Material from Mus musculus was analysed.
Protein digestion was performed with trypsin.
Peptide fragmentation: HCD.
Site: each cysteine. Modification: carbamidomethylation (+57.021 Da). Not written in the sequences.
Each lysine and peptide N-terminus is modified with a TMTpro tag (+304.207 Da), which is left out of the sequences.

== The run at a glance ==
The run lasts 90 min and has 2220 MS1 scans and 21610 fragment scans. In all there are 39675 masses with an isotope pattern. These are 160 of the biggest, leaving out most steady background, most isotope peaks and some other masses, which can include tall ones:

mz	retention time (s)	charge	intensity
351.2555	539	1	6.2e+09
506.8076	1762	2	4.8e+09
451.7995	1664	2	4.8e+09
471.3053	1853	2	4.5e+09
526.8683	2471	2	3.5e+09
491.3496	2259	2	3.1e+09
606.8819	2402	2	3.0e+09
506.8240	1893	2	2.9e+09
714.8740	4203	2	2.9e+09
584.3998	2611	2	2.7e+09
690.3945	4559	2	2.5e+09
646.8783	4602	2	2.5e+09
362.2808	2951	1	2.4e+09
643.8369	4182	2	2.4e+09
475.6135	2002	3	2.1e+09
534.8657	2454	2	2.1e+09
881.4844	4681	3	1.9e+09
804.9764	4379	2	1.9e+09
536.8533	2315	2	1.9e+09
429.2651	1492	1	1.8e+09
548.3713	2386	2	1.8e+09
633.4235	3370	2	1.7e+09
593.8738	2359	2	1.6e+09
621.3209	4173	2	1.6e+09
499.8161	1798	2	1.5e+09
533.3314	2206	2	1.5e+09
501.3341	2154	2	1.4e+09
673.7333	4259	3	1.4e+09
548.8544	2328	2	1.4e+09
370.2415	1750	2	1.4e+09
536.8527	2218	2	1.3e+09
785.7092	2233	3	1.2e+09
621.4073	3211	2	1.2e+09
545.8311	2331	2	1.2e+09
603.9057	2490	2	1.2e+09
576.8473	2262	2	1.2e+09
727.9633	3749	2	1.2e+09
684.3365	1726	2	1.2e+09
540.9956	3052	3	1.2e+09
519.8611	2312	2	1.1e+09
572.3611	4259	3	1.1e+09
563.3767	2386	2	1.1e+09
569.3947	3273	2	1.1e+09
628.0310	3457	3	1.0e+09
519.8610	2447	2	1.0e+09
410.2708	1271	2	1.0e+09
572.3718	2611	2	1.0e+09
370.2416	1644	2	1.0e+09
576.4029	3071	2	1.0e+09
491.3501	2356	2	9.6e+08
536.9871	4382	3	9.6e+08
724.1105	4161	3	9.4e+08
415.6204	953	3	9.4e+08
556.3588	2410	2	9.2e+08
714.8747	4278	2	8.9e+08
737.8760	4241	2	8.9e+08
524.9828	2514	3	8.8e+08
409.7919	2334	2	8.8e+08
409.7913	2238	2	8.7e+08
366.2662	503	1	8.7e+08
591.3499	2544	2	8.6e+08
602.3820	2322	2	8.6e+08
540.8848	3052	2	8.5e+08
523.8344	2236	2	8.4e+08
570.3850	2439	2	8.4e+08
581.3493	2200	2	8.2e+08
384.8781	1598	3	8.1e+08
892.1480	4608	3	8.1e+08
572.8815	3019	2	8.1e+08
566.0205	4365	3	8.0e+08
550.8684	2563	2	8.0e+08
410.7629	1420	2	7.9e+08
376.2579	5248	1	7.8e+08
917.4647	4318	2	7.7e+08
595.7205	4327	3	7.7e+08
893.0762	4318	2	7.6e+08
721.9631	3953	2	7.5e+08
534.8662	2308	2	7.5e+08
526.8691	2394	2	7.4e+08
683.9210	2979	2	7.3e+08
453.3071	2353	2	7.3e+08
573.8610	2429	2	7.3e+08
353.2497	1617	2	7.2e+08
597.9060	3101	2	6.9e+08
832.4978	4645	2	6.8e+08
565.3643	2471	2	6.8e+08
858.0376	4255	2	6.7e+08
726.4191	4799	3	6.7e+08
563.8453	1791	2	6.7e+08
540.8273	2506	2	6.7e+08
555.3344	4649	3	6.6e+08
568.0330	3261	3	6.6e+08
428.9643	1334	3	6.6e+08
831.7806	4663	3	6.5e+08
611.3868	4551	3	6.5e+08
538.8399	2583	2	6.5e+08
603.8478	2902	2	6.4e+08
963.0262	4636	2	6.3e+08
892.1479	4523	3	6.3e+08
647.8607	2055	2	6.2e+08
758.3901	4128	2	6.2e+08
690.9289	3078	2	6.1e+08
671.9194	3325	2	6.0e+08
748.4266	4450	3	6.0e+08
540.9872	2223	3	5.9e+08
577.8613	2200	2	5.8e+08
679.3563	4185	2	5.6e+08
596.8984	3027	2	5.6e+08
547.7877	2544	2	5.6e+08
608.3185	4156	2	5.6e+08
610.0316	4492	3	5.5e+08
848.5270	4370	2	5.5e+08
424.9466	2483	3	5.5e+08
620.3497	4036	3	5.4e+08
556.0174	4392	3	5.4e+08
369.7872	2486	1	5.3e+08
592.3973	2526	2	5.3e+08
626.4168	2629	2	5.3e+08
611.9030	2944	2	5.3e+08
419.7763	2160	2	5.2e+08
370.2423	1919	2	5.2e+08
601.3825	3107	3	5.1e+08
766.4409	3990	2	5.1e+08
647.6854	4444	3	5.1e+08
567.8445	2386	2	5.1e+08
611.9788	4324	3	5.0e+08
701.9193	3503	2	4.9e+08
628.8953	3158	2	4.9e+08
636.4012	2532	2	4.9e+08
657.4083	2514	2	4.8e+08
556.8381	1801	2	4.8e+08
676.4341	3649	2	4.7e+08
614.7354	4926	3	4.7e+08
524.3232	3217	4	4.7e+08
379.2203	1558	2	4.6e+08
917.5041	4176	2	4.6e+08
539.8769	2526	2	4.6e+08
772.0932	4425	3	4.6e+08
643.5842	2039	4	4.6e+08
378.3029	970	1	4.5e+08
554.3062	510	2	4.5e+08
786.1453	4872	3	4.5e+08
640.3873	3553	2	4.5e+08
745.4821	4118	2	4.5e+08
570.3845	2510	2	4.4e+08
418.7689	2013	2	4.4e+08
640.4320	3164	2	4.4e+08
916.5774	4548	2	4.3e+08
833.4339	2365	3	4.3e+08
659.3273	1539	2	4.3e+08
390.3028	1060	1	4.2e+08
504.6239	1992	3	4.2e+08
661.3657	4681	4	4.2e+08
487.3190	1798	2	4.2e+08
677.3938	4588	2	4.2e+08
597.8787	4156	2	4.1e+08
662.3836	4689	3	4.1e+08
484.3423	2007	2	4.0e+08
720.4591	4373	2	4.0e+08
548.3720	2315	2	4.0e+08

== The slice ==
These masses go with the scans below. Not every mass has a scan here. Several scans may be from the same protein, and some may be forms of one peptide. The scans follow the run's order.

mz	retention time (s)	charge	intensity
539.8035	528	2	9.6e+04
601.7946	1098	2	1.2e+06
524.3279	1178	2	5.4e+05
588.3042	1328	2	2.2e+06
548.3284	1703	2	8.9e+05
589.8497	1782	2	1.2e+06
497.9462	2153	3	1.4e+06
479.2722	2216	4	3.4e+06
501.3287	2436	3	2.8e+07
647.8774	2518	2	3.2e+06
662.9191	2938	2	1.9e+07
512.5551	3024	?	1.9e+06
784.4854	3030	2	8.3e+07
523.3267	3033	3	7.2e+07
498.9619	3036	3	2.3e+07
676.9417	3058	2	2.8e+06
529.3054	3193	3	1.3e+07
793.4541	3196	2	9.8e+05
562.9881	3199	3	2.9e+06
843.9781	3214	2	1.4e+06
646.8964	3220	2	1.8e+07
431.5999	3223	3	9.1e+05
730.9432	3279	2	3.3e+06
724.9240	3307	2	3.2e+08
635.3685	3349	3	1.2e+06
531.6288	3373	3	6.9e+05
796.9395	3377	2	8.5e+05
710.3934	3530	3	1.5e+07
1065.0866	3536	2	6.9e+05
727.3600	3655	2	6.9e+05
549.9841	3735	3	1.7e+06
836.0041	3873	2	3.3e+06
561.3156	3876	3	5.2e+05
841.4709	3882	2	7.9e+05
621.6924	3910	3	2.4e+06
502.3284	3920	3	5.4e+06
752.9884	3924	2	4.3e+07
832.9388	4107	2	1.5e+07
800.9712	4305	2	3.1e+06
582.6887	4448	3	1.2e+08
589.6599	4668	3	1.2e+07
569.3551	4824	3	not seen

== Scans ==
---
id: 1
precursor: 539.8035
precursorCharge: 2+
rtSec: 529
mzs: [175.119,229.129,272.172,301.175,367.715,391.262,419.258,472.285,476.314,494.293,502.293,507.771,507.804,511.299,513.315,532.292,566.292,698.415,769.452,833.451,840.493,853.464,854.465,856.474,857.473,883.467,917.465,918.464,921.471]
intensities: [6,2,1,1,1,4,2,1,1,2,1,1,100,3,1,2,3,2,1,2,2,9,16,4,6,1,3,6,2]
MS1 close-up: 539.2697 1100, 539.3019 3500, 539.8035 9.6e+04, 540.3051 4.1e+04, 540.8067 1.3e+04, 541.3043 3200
Call: NM[Oxidation]PVAAR
Match confidence: 70%
Peak identities: [(175.119, "y1"), (229.129, "y2-NH3"), (391.262, "a1"), (419.258, "b1"), (502.293, "b2-CH4SO"), (507.804, "precursor-CH4SO++"), (513.315, "y5"), (566.292, "b2"), (698.415, "b4-CH4SO"), (769.452, "b5-CH4SO"), (833.451, "b5"), (840.493, "b6-CH4SO")]

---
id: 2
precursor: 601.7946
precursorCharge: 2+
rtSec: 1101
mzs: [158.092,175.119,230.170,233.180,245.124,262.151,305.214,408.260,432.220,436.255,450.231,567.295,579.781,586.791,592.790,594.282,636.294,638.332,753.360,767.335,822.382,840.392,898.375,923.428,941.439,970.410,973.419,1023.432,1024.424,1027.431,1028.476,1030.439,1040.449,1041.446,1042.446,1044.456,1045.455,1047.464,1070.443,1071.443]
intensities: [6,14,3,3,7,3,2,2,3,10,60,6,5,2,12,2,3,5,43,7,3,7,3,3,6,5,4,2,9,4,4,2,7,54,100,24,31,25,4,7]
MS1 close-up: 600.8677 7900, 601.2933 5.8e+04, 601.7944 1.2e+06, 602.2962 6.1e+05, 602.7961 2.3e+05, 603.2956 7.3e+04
Call: MMADSTSR
Match confidence: 99%
Peak identities: [(158.092, "y1-NH3"), (175.119, "y1"), (245.124, "y2-NH3"), (262.151, "y2"), (305.214, "tag ion"), (408.260, "a1"), (432.220, "y4-H2O"), (436.255, "b1"), (450.231, "y4"), (567.295, "b2"), (592.790, "precursor-H2O++"), (636.294, "y6"), (638.332, "b3"), (753.360, "b4"), (767.335, "y7"), (822.382, "b5-H2O"), (840.392, "b5"), (923.428, "b6-H2O"), (941.439, "b6"), (1028.476, "b7")]

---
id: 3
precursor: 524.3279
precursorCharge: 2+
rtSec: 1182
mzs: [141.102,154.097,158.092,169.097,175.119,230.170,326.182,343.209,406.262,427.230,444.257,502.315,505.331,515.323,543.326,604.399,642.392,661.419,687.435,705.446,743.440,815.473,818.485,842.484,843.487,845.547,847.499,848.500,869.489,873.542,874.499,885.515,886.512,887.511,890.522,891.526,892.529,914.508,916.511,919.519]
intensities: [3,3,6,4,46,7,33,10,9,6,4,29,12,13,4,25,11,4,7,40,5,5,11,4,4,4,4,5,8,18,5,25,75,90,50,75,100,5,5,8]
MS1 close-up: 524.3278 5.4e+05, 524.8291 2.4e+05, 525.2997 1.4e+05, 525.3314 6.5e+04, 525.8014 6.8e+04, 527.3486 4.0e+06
Call: TVVTPAR
Match confidence: 99%
Peak identities: [(158.092, "y1-NH3"), (175.119, "y1"), (326.182, "y3-NH3"), (343.209, "y3"), (406.262, "b1"), (427.230, "y4-NH3"), (444.257, "y4"), (505.331, "b2"), (515.323, "precursor-H2O++"), (543.326, "y5"), (604.399, "b3"), (642.392, "y6"), (687.435, "b4-H2O"), (705.446, "b4"), (845.547, "a6"), (873.542, "b6")]

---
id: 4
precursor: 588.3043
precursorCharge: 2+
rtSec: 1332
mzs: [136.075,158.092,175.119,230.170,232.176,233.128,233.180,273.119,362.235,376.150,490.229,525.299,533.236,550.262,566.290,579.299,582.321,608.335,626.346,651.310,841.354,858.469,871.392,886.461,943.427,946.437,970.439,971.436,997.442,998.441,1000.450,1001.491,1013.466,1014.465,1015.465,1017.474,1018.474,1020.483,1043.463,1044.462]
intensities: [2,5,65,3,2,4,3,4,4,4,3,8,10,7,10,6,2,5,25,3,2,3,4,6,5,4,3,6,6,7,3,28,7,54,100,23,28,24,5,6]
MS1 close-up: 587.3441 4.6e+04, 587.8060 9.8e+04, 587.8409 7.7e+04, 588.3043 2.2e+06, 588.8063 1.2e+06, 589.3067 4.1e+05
Call: GYTPYDR
Match confidence: 98%
Peak identities: [(136.075, "imm Y"), (158.092, "y1-NH3"), (175.119, "y1"), (273.119, "y2-NH3"), (362.235, "b1"), (376.150, "internal PYD"), (525.299, "b2"), (533.236, "y4-NH3"), (550.262, "y4"), (579.299, "precursor-H2O++"), (608.335, "b3-H2O"), (626.346, "b3"), (651.310, "y5"), (858.469, "a5"), (886.461, "b5"), (1001.491, "b6")]

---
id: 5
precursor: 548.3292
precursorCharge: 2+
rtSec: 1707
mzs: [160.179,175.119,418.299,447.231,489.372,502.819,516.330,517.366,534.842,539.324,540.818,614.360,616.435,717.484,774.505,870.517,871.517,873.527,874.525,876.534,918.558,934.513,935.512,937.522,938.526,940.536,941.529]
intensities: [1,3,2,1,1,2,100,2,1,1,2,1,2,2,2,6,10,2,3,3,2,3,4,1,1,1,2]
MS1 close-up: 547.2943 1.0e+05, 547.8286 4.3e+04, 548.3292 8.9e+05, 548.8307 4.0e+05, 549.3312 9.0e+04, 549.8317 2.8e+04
Call: LVVTGM[Oxidation]R
Match confidence: 90%
Peak identities: [(175.119, "y1"), (418.299, "b1"), (489.372, "a2"), (516.330, "precursor-CH4SO++"), (517.366, "b2"), (539.324, "precursor-H2O++"), (614.360, "y6-CH4SO"), (616.435, "b3"), (717.484, "b4"), (774.505, "b5")]

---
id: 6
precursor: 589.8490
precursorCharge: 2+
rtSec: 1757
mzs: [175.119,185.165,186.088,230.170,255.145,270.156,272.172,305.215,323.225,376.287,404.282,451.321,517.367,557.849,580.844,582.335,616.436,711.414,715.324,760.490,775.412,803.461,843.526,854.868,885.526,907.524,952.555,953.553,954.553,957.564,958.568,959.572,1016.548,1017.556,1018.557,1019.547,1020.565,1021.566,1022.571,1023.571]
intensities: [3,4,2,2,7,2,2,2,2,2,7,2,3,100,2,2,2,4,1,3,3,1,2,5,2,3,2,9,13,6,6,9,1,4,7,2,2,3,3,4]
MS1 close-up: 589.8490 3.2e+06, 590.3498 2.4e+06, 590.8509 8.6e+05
Call: VLVGSM[Oxidation]PR
Match confidence: 90%
Peak identities: [(175.119, "y1"), (255.145, "y2-NH3"), (272.172, "y2"), (305.215, "tag ion"), (376.287, "a1"), (404.282, "b1"), (517.367, "b2"), (557.849, "precursor-CH4SO++"), (580.844, "precursor-H2O++"), (616.436, "b3"), (711.414, "y7-CH4SO"), (760.490, "b5"), (775.412, "y7"), (843.526, "b6-CH4SO"), (907.524, "b6")]

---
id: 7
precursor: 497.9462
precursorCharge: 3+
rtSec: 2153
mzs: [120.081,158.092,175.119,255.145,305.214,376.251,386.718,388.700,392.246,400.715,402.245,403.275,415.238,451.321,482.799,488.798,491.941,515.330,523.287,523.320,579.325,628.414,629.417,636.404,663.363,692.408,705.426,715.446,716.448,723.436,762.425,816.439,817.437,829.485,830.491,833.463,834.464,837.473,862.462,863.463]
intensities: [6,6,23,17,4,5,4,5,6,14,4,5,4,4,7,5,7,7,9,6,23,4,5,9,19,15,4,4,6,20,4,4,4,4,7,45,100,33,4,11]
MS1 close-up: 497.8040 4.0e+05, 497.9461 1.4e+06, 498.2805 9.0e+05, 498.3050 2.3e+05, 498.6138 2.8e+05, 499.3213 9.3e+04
Call: TAGEHLGVTFR
Match confidence: 90%
Peak identities: [(120.081, "imm F"), (158.092, "y1-NH3"), (175.119, "y1"), (305.214, "tag ion"), (400.715, "b5++"), (415.238, "y7++"), (491.941, "precursor-H2O+++"), (579.325, "y5"), (663.363, "b4"), (692.408, "y6")]

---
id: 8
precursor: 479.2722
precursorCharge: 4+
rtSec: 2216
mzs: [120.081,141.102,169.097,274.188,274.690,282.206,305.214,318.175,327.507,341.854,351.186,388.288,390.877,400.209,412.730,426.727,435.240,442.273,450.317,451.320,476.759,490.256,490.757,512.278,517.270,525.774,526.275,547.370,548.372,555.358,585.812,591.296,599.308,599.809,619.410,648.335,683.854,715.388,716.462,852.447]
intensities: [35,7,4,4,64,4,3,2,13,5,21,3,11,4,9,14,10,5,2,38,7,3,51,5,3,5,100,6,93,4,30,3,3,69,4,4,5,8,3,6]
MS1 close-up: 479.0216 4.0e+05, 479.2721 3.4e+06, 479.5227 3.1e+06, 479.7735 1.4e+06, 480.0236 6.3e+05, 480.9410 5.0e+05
Call: HLCHQAFPAPK
Match confidence: 99%
Peak identities: [(120.081, "imm F"), (141.102, "internal PA-CO"), (169.097, "internal PA"), (274.690, "y2++"), (305.214, "tag ion"), (327.507, "b5+++"), (351.186, "b6+++"), (400.209, "b7+++"), (426.727, "b4++"), (442.273, "b1"), (451.320, "y1"), (490.757, "b5++"), (517.270, "b6-H2O++"), (526.275, "b6++"), (548.372, "y2"), (555.358, "b2"), (591.296, "b7-NH3++"), (599.809, "b7++"), (619.410, "y3"), (648.335, "b8++"), (683.854, "b9++"), (715.388, "b3"), (716.462, "y4"), (852.447, "b4")]

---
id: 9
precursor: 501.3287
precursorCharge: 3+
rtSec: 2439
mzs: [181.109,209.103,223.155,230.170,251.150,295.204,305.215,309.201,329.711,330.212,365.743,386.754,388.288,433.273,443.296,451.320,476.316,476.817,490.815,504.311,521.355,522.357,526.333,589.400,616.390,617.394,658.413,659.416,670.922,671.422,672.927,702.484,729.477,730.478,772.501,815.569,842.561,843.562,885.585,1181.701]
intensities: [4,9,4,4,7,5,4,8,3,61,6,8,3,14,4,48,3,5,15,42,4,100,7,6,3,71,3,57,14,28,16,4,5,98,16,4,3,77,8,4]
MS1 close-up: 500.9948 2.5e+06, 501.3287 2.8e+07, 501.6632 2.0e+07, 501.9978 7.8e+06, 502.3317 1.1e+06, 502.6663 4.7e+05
Call: QAILLHAK
Match confidence: 99%
Peak identities: [(181.109, "internal HA-CO"), (209.103, "internal HA"), (223.155, "internal LH-CO"), (251.150, "internal LH"), (305.215, "tag ion"), (330.212, "y3++"), (386.754, "y4++"), (433.273, "b1"), (443.296, "y5++"), (451.320, "y1"), (476.316, "a2"), (490.815, "b6++"), (504.311, "b2"), (522.357, "y2"), (526.333, "b7++"), (589.400, "a3"), (617.394, "b3"), (659.416, "y3"), (702.484, "a4"), (730.478, "b4"), (772.501, "y4"), (815.569, "a5"), (843.562, "b5"), (885.585, "y5")]

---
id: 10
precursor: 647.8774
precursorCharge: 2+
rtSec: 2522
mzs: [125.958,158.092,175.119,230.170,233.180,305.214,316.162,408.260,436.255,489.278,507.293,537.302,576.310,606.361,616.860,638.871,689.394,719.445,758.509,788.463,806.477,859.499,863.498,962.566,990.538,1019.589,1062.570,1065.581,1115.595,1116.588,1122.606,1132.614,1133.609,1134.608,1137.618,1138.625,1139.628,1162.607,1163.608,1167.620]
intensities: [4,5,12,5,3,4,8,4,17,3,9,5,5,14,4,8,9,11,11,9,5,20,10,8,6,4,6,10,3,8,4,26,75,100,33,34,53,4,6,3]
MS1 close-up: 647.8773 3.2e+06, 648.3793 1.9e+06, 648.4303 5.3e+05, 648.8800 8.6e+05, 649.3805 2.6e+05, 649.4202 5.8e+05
Call: MAVISGVGTR
Match confidence: 99%
Peak identities: [(158.092, "y1-NH3"), (175.119, "y1"), (305.214, "tag ion"), (316.162, "y3-NH3"), (408.260, "a1"), (436.255, "b1"), (489.278, "y5"), (507.293, "b2"), (576.310, "y6"), (606.361, "b3"), (638.871, "precursor-H2O++"), (689.394, "y7"), (719.445, "b4"), (788.463, "y8"), (806.477, "b5"), (859.499, "y9"), (863.498, "b6"), (962.566, "b7"), (1019.589, "b8")]

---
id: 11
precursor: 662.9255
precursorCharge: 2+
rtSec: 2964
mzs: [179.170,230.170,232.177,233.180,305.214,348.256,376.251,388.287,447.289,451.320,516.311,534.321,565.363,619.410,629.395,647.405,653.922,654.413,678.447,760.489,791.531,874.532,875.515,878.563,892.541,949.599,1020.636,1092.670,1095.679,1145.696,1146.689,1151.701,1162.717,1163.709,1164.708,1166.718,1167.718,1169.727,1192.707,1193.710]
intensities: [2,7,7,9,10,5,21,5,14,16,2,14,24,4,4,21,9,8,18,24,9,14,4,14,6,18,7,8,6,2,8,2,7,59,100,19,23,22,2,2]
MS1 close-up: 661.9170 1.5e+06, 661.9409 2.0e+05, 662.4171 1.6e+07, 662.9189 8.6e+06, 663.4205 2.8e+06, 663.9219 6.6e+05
Call: AASLLNK
Match confidence: 99%
Peak identities: [(305.214, "tag ion"), (348.256, "a1"), (376.251, "b1"), (447.289, "b2"), (451.320, "y1"), (516.311, "b3-H2O"), (534.321, "b3"), (565.363, "y2"), (619.410, "a4"), (629.395, "b4-H2O"), (647.405, "b4"), (653.922, "precursor-H2O++"), (654.413, "precursor-NH3++"), (678.447, "y3"), (760.489, "b5"), (791.531, "y4"), (874.532, "b6"), (878.563, "y5"), (949.599, "y6")]

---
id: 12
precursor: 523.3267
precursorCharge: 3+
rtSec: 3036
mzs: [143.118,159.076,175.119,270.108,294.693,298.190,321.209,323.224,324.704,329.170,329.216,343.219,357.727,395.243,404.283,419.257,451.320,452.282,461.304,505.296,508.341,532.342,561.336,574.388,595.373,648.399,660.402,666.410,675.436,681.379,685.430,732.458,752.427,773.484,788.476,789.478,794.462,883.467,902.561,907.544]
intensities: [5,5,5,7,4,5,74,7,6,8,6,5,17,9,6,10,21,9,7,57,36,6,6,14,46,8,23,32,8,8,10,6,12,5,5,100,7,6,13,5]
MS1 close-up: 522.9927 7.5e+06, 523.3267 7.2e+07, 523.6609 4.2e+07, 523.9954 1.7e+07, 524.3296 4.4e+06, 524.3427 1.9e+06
Call: VGLTGGIASGK
Match confidence: 99%
Peak identities: [(159.076, "internal TG"), (298.190, "y3++"), (324.704, "y4-H2O++"), (404.283, "b1"), (451.320, "y1"), (461.304, "b2"), (508.341, "y2"), (574.388, "b3"), (595.373, "y3"), (648.399, "y4-H2O"), (666.410, "y4"), (675.436, "b4"), (732.458, "b5"), (789.478, "b6"), (902.561, "b7")]

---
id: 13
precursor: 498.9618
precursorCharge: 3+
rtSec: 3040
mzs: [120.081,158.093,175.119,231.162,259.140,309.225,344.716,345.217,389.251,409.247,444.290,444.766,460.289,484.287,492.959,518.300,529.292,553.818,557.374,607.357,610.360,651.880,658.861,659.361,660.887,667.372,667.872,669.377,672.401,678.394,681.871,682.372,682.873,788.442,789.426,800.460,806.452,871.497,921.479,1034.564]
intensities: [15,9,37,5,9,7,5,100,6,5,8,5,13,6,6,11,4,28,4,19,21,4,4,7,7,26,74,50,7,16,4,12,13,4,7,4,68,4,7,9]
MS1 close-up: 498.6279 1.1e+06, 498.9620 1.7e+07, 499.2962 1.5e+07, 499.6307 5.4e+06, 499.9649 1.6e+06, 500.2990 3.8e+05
Call: RIDQAFALTR
Match confidence: 99%
Peak identities: [(120.081, "imm F"), (158.093, "y1-NH3"), (175.119, "y1"), (231.162, "b1++"), (259.140, "y2-NH3"), (345.217, "b3++"), (389.251, "y3"), (409.247, "b4++"), (444.766, "b5++"), (460.289, "y4"), (492.959, "precursor-H2O+++"), (518.300, "b6++"), (553.818, "b7++"), (557.374, "b2-NH3"), (607.357, "y5"), (610.360, "b8++"), (651.880, "b9-H2O++"), (660.887, "b9++"), (672.401, "b3-NH3"), (678.394, "y6"), (788.442, "y7-H2O"), (789.426, "y7-NH3"), (800.460, "b4-NH3"), (806.452, "y7"), (871.497, "b5-NH3"), (921.479, "y8"), (1034.564, "y9")]

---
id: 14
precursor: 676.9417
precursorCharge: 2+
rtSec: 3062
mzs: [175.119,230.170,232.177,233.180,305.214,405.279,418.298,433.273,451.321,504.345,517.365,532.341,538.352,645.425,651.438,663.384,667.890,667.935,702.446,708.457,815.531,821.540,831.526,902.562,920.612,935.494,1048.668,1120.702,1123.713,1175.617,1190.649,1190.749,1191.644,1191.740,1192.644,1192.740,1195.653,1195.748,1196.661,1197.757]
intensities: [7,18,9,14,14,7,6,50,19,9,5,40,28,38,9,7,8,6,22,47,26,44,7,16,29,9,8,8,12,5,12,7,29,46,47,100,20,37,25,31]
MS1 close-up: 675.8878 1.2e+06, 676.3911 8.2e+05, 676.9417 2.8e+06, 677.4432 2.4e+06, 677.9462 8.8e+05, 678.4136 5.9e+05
Call: QVLGLSK
Match confidence: 99%
Peak identities: [(305.214, "tag ion"), (405.279, "a1"), (433.273, "b1"), (451.321, "y1"), (504.345, "a2"), (532.341, "b2"), (538.352, "y2"), (645.425, "b3"), (651.438, "y3"), (667.935, "precursor-H2O++"), (702.446, "b4"), (708.457, "y4"), (815.531, "b5"), (821.540, "y5"), (902.562, "b6"), (920.612, "y6")]

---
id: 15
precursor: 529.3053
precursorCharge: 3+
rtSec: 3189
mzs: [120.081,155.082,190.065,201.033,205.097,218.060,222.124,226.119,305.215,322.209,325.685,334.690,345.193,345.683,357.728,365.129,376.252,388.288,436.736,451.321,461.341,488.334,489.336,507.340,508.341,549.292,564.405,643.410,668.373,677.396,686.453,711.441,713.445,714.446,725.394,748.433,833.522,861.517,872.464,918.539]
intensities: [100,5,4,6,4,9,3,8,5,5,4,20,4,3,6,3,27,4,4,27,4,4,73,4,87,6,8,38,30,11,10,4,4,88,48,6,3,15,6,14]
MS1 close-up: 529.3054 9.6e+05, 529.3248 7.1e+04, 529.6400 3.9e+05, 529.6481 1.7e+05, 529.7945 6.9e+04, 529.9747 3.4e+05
Call: AIPGAFGCGK
Match confidence: 99%
Peak identities: [(120.081, "imm F"), (155.082, "internal PG"), (190.065, "internal GC-CO"), (205.097, "internal FG"), (218.060, "internal GC"), (226.119, "internal PGA"), (305.215, "tag ion"), (334.690, "y3++"), (365.129, "internal FGC"), (376.252, "b1"), (436.736, "y5++"), (451.321, "y1"), (461.341, "a2"), (489.336, "b2"), (508.341, "y2"), (549.292, "y8++"), (643.410, "b4"), (668.373, "y3"), (686.453, "a5"), (714.446, "b5"), (725.394, "y4"), (833.522, "a6"), (861.517, "b6"), (872.464, "y5"), (918.539, "b7")]

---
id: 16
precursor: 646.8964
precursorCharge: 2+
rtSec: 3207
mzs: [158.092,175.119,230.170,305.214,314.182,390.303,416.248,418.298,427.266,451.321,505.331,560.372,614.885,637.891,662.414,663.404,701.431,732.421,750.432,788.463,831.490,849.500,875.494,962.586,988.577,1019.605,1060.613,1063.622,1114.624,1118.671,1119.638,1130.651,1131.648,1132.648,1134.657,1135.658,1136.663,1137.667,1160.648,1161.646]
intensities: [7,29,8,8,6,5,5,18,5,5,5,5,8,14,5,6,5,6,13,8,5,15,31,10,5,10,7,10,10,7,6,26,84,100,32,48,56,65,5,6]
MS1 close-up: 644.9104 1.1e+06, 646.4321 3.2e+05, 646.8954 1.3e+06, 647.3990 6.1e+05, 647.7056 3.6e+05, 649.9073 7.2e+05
Call: LSSASVLGVR
Match confidence: 99%
Peak identities: [(158.092, "y1-NH3"), (175.119, "y1"), (305.214, "tag ion"), (314.182, "y3-NH3"), (390.303, "a1"), (418.298, "b1"), (427.266, "y4-NH3"), (505.331, "b2"), (637.891, "precursor-H2O++"), (663.404, "b4"), (701.431, "y7"), (732.421, "b5-H2O"), (750.432, "b5"), (788.463, "y8"), (831.490, "b6-H2O"), (849.500, "b6"), (875.494, "y9"), (962.586, "b7"), (1019.605, "b8"), (1118.671, "b9")]

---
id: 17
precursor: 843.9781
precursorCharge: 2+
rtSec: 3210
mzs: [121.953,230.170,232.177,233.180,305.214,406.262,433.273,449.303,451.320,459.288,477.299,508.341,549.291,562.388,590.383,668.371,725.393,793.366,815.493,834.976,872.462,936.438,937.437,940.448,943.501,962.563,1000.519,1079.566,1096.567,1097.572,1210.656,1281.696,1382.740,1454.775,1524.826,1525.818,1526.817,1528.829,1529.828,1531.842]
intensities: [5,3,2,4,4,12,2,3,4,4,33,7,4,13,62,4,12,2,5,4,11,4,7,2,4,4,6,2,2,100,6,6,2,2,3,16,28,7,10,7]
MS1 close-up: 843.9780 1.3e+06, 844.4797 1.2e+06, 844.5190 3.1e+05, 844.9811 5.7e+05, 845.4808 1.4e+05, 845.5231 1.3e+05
Against scan 15, the neutral mass is about 101.05 Da heavier. Recurring here: scan 15's y1, y2, y3, y4, y5 and y8++. Moved by the same mass: scan 15's b1 to 477.299 (b2 here), b2 to 590.383 (b3 here), b5 to 815.493 (b6 here), b6 to 962.563 (b7 here).
Call: TAIPGAFGCGK
Match confidence: 99%
Peak identities: [(305.214, "tag ion"), (406.262, "b1"), (449.303, "a2"), (451.320, "y1"), (459.288, "b2-H2O"), (477.299, "b2"), (508.341, "y2"), (549.291, "y8++"), (562.388, "a3"), (590.383, "b3"), (668.371, "y3"), (725.393, "y4"), (815.493, "b6"), (834.976, "precursor-H2O++"), (872.462, "y5"), (943.501, "y6"), (962.563, "b7"), (1000.519, "y7"), (1097.572, "y8"), (1210.656, "y9"), (1281.696, "y10")]

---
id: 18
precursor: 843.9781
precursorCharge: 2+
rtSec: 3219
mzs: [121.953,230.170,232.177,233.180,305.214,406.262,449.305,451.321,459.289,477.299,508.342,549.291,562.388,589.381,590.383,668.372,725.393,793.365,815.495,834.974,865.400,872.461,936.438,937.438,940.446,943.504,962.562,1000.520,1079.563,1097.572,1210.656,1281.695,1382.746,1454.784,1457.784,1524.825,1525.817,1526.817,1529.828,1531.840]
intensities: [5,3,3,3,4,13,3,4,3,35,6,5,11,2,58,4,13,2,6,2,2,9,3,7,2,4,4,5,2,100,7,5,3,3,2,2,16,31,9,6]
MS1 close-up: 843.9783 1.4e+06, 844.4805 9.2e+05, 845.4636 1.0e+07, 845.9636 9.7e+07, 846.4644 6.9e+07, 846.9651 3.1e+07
The same precursor as scan 17 and at about the same time. The peaks in common include that scan's y4, y5, y6, y7, y8, y8++, y9 and y10.
Call: TAIPGAFGCGK
Match confidence: 99%
Peak identities: [(305.214, "tag ion"), (406.262, "b1"), (449.305, "a2"), (451.321, "y1"), (459.289, "b2-H2O"), (477.299, "b2"), (508.342, "y2"), (549.291, "y8++"), (562.388, "a3"), (590.383, "b3"), (668.372, "y3"), (725.393, "y4"), (815.495, "b6"), (834.974, "precursor-H2O++"), (872.461, "y5"), (943.504, "y6"), (962.562, "b7"), (1000.520, "y7"), (1097.572, "y8"), (1210.656, "y9"), (1281.695, "y10")]

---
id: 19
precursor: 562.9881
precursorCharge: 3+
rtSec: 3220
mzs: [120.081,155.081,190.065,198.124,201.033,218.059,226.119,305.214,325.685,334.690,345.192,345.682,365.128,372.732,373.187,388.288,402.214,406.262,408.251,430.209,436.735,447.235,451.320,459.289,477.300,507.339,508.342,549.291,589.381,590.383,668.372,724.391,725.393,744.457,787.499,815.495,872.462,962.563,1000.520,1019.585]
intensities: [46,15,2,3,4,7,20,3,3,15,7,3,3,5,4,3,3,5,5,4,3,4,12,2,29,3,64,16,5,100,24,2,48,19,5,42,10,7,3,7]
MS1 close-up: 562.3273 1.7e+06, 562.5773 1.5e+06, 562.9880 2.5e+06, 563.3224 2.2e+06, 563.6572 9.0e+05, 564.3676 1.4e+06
The same neutral mass as scan 17, in a different charge state and at about the same time. Shared peaks include scan 17's b7, y1, y2, y3, y4, y5, y7 and y8++.
Call: TAIPGAFGCGK
Match confidence: 99%
Peak identities: [(120.081, "imm F"), (155.081, "internal PG"), (190.065, "internal GC-CO"), (218.059, "internal GC"), (226.119, "internal PGA"), (305.214, "tag ion"), (334.690, "y3++"), (365.128, "internal FGC"), (373.187, "internal PGAF"), (406.262, "b1"), (430.209, "internal PGAFG"), (436.735, "y5++"), (451.320, "y1"), (459.289, "b2-H2O"), (477.300, "b2"), (508.342, "y2"), (549.291, "y8++"), (590.383, "b3"), (668.372, "y3"), (725.393, "y4"), (744.457, "b5"), (787.499, "a6"), (815.495, "b6"), (872.462, "y5"), (962.563, "b7"), (1000.520, "y7"), (1019.585, "b8")]

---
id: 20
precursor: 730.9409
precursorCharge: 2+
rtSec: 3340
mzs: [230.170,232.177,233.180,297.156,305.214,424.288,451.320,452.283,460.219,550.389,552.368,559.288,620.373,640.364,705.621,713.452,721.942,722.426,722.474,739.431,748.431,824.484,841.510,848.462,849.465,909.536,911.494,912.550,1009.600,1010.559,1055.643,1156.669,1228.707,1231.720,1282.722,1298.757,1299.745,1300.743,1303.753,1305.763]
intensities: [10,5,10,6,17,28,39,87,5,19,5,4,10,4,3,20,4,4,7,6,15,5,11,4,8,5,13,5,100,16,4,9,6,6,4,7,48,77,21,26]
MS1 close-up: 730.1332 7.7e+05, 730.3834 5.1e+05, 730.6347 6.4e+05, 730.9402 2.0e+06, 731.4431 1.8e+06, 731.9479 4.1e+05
Call: FPAQYVK
Match confidence: 99%
Peak identities: [(297.156, "internal PAQ"), (305.214, "tag ion"), (424.288, "a1"), (451.320, "y1"), (452.283, "b1"), (460.219, "internal PAQY"), (550.389, "y2"), (559.288, "internal PAQYV"), (620.373, "b3"), (713.452, "y3"), (721.942, "precursor-H2O++"), (722.426, "precursor-NH3++"), (748.431, "b4"), (824.484, "y4-NH3"), (841.510, "y4"), (911.494, "b5"), (912.550, "y5"), (1009.600, "y6"), (1010.559, "b6")]

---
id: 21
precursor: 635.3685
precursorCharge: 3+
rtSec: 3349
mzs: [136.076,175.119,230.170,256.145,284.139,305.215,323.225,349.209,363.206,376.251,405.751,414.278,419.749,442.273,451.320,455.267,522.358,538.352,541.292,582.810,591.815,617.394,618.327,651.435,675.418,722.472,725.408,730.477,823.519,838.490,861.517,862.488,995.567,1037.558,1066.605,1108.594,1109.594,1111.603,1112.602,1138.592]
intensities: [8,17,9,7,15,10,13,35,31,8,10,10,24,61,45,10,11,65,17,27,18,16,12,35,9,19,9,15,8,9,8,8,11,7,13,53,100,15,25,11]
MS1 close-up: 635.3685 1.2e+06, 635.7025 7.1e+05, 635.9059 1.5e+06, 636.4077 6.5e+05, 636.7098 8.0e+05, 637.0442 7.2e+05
Call: HPWIAGDTALSK
Match confidence: 99%
Peak identities: [(256.145, "internal PW-CO"), (284.139, "internal PW"), (305.215, "tag ion"), (363.206, "b3++"), (414.278, "a1"), (419.749, "b4++"), (442.273, "b1"), (451.320, "y1"), (455.267, "b5++"), (538.352, "y2"), (541.292, "b7++"), (582.810, "b8-H2O++"), (591.815, "b8++"), (618.327, "b9-H2O++"), (651.435, "y3"), (722.472, "y4"), (725.408, "b3"), (823.519, "y5"), (838.490, "b4"), (995.567, "y7"), (1066.605, "y8")]

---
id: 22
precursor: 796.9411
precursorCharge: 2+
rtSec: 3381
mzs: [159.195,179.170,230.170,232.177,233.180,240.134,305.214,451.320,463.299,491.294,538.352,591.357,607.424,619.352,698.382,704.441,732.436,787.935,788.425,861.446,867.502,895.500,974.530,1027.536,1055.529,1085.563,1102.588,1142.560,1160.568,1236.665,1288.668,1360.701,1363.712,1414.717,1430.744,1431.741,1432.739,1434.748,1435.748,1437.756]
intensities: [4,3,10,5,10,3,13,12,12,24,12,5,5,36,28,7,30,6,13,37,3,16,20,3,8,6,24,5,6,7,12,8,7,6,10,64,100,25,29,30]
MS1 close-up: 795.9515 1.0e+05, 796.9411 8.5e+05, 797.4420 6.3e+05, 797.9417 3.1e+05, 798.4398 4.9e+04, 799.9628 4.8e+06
Call: WQIYCSK
Match confidence: 99%
Peak identities: [(305.214, "tag ion"), (451.320, "y1"), (463.299, "a1"), (491.294, "b1"), (538.352, "y2"), (591.357, "a2"), (619.352, "b2"), (698.382, "y3"), (704.441, "a3"), (732.436, "b3"), (787.935, "precursor-H2O++"), (788.425, "precursor-NH3++"), (861.446, "y4"), (867.502, "a4"), (895.500, "b4"), (974.530, "y5"), (1027.536, "a5"), (1055.529, "b5"), (1085.563, "y6-NH3"), (1102.588, "y6"), (1142.560, "b6")]

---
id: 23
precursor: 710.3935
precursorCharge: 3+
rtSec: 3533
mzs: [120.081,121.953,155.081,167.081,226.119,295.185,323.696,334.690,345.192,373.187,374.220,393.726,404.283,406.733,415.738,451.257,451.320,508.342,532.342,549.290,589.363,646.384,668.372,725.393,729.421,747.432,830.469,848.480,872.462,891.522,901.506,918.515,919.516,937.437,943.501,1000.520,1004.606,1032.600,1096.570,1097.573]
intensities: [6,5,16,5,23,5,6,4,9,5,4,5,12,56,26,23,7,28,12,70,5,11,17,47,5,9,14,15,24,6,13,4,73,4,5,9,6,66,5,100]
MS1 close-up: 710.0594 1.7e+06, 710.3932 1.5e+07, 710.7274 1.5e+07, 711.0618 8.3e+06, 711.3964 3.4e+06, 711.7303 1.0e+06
Relative to scan 19, the neutral mass is about 442.22 Da heavier. Shared peaks include that scan's y1, y2, y3, y3++, y4, y5, y7 and y8++. Moved by the same mass: that scan's b1 to 848.480 (b6 here), b2 to 919.516 (b7 here), b3 to 1032.600 (b8 here).
Call: VQGGTTAIPGAFGCGK
Match confidence: 99%
Peak identities: [(120.081, "imm F"), (155.081, "internal PG"), (226.119, "internal PGA"), (334.690, "y3++"), (373.187, "internal PGAF"), (404.283, "b1"), (451.320, "y1"), (508.342, "y2"), (532.342, "b2"), (549.290, "y8++"), (589.363, "b3"), (646.384, "b4"), (668.372, "y3"), (725.393, "y4"), (729.421, "b5-H2O"), (747.432, "b5"), (830.469, "b6-H2O"), (848.480, "b6"), (872.462, "y5"), (891.522, "a7"), (901.506, "b7-H2O"), (919.516, "b7"), (943.501, "y6"), (1000.520, "y7"), (1004.606, "a8"), (1032.600, "b8"), (1097.573, "y8")]

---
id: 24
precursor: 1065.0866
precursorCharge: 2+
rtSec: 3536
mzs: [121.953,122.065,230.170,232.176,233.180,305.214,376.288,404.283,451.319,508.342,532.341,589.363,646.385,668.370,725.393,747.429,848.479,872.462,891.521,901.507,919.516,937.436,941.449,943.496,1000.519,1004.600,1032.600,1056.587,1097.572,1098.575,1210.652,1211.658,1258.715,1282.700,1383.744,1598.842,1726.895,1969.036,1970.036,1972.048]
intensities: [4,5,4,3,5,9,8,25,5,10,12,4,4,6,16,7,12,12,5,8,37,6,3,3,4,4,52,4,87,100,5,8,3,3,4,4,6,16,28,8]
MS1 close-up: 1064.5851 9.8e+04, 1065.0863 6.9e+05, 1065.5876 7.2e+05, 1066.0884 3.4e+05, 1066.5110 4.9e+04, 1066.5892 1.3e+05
Same neutral mass as scan 23, in a different charge state and at about the same time. Shared peaks include scan 23's y1, y2, y3, y4, y5, y6, y7 and y8.
Call: VQGGTTAIPGAFGCGK
Match confidence: 99%
Peak identities: [(305.214, "tag ion"), (376.288, "a1"), (404.283, "b1"), (451.319, "y1"), (508.342, "y2"), (532.341, "b2"), (589.363, "b3"), (646.385, "b4"), (668.370, "y3"), (725.393, "y4"), (747.429, "b5"), (848.479, "b6"), (872.462, "y5"), (891.521, "a7"), (901.507, "b7-H2O"), (919.516, "b7"), (943.496, "y6"), (1000.519, "y7"), (1004.600, "a8"), (1032.600, "b8"), (1097.572, "y8"), (1098.575, "y8 iso1"), (1210.652, "y9"), (1211.658, "y9 iso1")]

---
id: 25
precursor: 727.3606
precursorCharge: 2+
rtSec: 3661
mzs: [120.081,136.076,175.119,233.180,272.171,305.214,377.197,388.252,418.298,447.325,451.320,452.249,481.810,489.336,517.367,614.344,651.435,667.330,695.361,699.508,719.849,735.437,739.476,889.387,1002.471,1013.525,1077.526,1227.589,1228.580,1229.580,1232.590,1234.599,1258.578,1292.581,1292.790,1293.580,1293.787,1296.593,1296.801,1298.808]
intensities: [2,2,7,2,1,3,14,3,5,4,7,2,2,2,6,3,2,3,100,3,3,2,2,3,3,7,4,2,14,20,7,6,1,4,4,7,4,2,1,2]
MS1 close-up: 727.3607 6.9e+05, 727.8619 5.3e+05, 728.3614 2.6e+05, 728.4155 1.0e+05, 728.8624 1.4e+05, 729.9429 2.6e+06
Call: M[Oxidation]ISFYDMAR
Match confidence: 65%
Peak identities: [(120.081, "imm F"), (136.076, "imm Y"), (175.119, "y1"), (305.214, "tag ion"), (377.197, "y3"), (452.249, "b1"), (695.361, "precursor-CH4SO++"), (735.437, "b4-CH4SO"), (889.387, "y7"), (1002.471, "y8"), (1013.525, "b6-CH4SO"), (1077.526, "b6")]

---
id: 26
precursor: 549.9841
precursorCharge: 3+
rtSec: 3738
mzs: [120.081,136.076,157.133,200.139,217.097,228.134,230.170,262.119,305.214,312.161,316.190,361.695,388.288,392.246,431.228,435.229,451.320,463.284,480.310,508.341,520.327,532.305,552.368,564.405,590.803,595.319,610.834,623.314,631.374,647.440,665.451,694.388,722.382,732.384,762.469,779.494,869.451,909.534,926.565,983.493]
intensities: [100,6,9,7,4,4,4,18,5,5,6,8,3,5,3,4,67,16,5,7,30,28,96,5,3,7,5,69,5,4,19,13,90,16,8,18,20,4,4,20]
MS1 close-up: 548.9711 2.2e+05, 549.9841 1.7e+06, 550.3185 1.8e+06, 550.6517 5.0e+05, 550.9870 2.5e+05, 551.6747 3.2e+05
Call: SACVFNLTK
Match confidence: 99%
Peak identities: [(120.081, "imm F"), (200.139, "internal NL-CO"), (228.134, "internal NL"), (262.119, "internal FN"), (305.214, "tag ion"), (392.246, "b1"), (451.320, "y1"), (463.284, "b2"), (552.368, "y2"), (595.319, "a3"), (623.314, "b3"), (647.440, "y3-H2O"), (665.451, "y3"), (694.388, "a4"), (722.382, "b4"), (762.469, "y4-NH3"), (779.494, "y4"), (869.451, "b5"), (909.534, "y5-NH3"), (926.565, "y5"), (983.493, "b6")]

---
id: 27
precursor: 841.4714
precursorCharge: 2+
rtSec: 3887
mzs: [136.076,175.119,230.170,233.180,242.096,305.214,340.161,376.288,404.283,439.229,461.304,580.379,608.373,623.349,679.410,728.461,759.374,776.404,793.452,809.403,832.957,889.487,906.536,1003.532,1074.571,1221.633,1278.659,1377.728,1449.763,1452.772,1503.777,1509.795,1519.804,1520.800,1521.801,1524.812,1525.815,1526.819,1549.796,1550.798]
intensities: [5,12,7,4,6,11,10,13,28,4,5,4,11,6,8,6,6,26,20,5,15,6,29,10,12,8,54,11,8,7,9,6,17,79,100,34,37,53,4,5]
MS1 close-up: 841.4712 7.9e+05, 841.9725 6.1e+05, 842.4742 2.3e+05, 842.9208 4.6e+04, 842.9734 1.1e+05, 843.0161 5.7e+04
Call: VGFANLPNQVYR
Match confidence: 99%
Peak identities: [(136.076, "imm Y"), (175.119, "y1"), (305.214, "tag ion"), (340.161, "internal PNQ"), (376.288, "a1"), (404.283, "b1"), (439.229, "internal NLPN"), (461.304, "b2"), (580.379, "a3"), (608.373, "b3"), (679.410, "b4"), (759.374, "y6-NH3"), (776.404, "y6"), (793.452, "b5"), (832.957, "precursor-NH3++"), (889.487, "y7"), (906.536, "b6"), (1003.532, "y8"), (1074.571, "y9"), (1221.633, "y10"), (1278.659, "y11")]

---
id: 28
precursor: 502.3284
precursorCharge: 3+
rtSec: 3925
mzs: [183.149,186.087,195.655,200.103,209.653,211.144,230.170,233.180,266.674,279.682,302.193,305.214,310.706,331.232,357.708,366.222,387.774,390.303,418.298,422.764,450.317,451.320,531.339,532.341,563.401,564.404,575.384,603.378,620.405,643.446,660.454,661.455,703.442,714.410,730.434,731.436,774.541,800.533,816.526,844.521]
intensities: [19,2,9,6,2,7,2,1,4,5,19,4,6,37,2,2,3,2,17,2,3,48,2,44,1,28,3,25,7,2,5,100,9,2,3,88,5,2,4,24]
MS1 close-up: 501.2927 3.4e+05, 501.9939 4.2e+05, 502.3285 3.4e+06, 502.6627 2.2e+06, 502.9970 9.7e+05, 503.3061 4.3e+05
Call: INAQLPLK
Match confidence: 99%
Peak identities: [(183.149, "internal LP-CO"), (186.087, "internal NA"), (200.103, "internal AQ"), (211.144, "internal LP"), (305.214, "tag ion"), (331.232, "y3++"), (387.774, "y4++"), (390.303, "a1"), (418.298, "b1"), (451.320, "y1"), (532.341, "b2"), (564.404, "y2"), (575.384, "a3"), (603.378, "b3"), (643.446, "y3-H2O"), (661.455, "y3"), (703.442, "a4"), (714.410, "b4-NH3"), (731.436, "b4"), (774.541, "y4"), (816.526, "a5"), (844.521, "b5")]

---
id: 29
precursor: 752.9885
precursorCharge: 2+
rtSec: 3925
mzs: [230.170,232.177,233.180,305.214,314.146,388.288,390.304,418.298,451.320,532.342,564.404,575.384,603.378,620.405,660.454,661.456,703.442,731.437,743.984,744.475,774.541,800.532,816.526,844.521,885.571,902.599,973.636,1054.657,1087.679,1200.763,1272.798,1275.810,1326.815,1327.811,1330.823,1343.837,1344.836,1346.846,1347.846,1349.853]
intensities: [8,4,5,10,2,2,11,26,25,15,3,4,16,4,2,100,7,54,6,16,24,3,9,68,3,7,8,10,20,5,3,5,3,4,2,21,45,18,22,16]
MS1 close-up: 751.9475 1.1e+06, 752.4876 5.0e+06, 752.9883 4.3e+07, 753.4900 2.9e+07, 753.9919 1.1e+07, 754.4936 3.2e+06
The same neutral mass as scan 28, in a different charge state and at about the same time. Recurring here: scan 28's b2, b3, b4, b5, y1, y2, y3 and y4.
Call: INAQLPLK
Match confidence: 99%
Peak identities: [(305.214, "tag ion"), (314.146, "internal NAQ"), (390.304, "a1"), (418.298, "b1"), (451.320, "y1"), (532.342, "b2"), (564.404, "y2"), (575.384, "a3"), (603.378, "b3"), (661.456, "y3"), (703.442, "a4"), (731.437, "b4"), (743.984, "precursor-H2O++"), (744.475, "precursor-NH3++"), (774.541, "y4"), (816.526, "a5"), (844.521, "b5"), (885.571, "y5-NH3"), (902.599, "y5"), (973.636, "y6"), (1054.657, "b7"), (1087.679, "y7")]

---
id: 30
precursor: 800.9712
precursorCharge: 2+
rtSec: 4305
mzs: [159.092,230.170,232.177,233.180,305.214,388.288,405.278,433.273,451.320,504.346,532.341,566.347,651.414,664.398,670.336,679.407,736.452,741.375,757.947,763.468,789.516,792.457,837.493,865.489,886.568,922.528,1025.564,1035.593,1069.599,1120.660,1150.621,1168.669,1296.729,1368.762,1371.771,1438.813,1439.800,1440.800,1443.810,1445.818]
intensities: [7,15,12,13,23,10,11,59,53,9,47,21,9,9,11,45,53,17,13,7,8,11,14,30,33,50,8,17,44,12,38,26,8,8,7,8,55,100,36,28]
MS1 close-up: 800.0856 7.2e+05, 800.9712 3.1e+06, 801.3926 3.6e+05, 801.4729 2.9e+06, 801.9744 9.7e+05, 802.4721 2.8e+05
Call: QVFWGLDK
Match confidence: 99%
Peak identities: [(159.092, "imm W"), (305.214, "tag ion"), (405.278, "a1"), (433.273, "b1"), (451.320, "y1"), (504.346, "a2"), (532.341, "b2"), (566.347, "y2"), (651.414, "a3"), (679.407, "b3"), (736.452, "y4"), (792.457, "precursor-NH3++"), (837.493, "a4"), (865.489, "b4"), (1035.593, "b6"), (1069.599, "y6"), (1150.621, "b7"), (1168.669, "y7")]

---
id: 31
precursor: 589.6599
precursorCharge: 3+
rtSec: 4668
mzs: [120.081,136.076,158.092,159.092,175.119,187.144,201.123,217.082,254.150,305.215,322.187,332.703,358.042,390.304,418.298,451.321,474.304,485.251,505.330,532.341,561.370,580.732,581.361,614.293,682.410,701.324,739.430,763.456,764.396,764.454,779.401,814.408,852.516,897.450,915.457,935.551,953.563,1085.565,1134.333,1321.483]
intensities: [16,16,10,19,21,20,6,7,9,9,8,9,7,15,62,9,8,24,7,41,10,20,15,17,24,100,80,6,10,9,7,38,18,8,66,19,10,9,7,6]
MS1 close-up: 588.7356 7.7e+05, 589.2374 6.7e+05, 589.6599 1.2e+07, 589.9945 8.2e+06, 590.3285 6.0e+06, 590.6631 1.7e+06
Call: IYTGITLSEYFR
Match confidence: 99%
Peak identities: [(120.081, "imm F"), (136.076, "imm Y"), (158.092, "y1-NH3"), (175.119, "y1"), (201.123, "internal LS"), (217.082, "internal SE"), (305.215, "tag ion"), (322.187, "y2"), (390.304, "a1"), (418.298, "b1"), (485.251, "y3"), (581.361, "b2"), (614.293, "y4"), (682.410, "b3"), (701.324, "y5"), (739.430, "b4"), (814.408, "y6"), (852.516, "b5"), (897.450, "y7-H2O"), (915.457, "y7"), (935.551, "b6-H2O"), (953.563, "b6"), (1085.565, "y9")]

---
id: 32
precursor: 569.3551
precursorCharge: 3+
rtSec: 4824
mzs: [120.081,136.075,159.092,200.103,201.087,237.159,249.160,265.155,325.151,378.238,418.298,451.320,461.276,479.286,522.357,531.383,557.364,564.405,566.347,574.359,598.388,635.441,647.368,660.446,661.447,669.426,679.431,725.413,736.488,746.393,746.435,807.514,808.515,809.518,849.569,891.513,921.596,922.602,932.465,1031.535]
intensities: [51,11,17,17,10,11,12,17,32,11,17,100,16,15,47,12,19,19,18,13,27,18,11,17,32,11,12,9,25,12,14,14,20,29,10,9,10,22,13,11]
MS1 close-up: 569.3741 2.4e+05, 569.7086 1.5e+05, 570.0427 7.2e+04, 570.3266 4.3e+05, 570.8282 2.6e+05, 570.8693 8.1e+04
Call: not identified

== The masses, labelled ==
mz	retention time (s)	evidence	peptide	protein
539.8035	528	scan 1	NM[Oxidation]PVAAR (uncertain)	Atp6v1a, if the peptide is right
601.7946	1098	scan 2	MMADSTSR	Atp6v1a
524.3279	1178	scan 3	TVVTPAR	Lypla2
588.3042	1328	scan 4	GYTPYDR	Atp6v1a
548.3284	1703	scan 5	LVVTGM[Oxidation]R	Zyg11b
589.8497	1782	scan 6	VLVGSM[Oxidation]PR	Mdh1
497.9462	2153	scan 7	TAGEHLGVTFR	Mpp2
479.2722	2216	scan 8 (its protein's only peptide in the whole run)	HLCHQAFPAPK	Atl1 (rests on one peptide)
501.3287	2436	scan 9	QAILLHAK	Dcakd
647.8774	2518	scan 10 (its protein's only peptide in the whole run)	MAVISGVGTR	Elp3 (rests on one peptide)
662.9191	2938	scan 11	AASLLNK	Phkb
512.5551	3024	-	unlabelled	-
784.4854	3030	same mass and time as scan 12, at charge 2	VGLTGGIASGK	Dcakd
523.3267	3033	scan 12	VGLTGGIASGK	Dcakd
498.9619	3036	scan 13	RIDQAFALTR	Csad
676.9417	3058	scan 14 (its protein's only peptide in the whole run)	QVLGLSK	Gch1 (rests on one peptide)
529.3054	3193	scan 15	AIPGAFGCGK	Atp6v1a
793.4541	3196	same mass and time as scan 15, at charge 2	AIPGAFGCGK	Atp6v1a
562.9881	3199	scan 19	TAIPGAFGCGK	Atp6v1a
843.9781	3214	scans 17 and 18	TAIPGAFGCGK	Atp6v1a
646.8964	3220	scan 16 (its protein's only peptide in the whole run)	LSSASVLGVR	Arap1 (rests on one peptide)
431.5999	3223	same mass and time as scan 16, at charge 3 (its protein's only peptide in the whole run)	LSSASVLGVR	Arap1 (rests on one peptide)
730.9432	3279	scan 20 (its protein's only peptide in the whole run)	FPAQYVK	Skic2 (rests on one peptide)
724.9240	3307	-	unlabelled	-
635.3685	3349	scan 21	HPWIAGDTALSK	Camk1d
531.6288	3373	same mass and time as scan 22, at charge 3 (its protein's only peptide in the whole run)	WQIYCSK	Daam1 (or a close relative) (rests on one peptide)
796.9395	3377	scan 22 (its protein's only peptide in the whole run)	WQIYCSK	Daam1 (or a close relative) (rests on one peptide)
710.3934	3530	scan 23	VQGGTTAIPGAFGCGK	Atp6v1a
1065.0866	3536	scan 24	VQGGTTAIPGAFGCGK	Atp6v1a
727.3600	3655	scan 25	M[Oxidation]ISFYDMAR (uncertain)	Atp6v1a, if the peptide is right
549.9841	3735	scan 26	SACVFNLTK	Zyg11b
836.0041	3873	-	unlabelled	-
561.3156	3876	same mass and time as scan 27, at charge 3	VGFANLPNQVYR	Septin7
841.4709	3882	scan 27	VGFANLPNQVYR	Septin7
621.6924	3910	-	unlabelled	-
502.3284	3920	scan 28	INAQLPLK	Dcakd
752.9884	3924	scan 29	INAQLPLK	Dcakd
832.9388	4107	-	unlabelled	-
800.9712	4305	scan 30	QVFWGLDK	Atp6v1a
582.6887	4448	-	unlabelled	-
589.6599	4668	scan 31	IYTGITLSEYFR	Atp6v1a
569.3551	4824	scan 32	unlabelled	-

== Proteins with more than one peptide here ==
- Scans 2, 4, 15, 17, 18, 19, 23, 24, 30 and 31: 7 peptides of V-type proton ATPase catalytic subunit A (Atp6v1a, P50516). These scans cover residues 241-256, 327-338, 346-353, 430-437 and 524-530 of its 617 residues. Scans 1 and 25 may belong here too.
- Scans 5 and 26: 2 peptides of Protein zyg-11 homolog B (Zyg11b, Q3UFS0). These scans cover residues 365-371 and 384-392 of its 744 residues.
- Scans 9, 12, 28 and 29: 3 peptides of Dephospho-CoA kinase domain-containing protein (Dcakd, Q8BHC4). These scans cover residues 4-14, 159-166 and 188-195 of its 231 residues.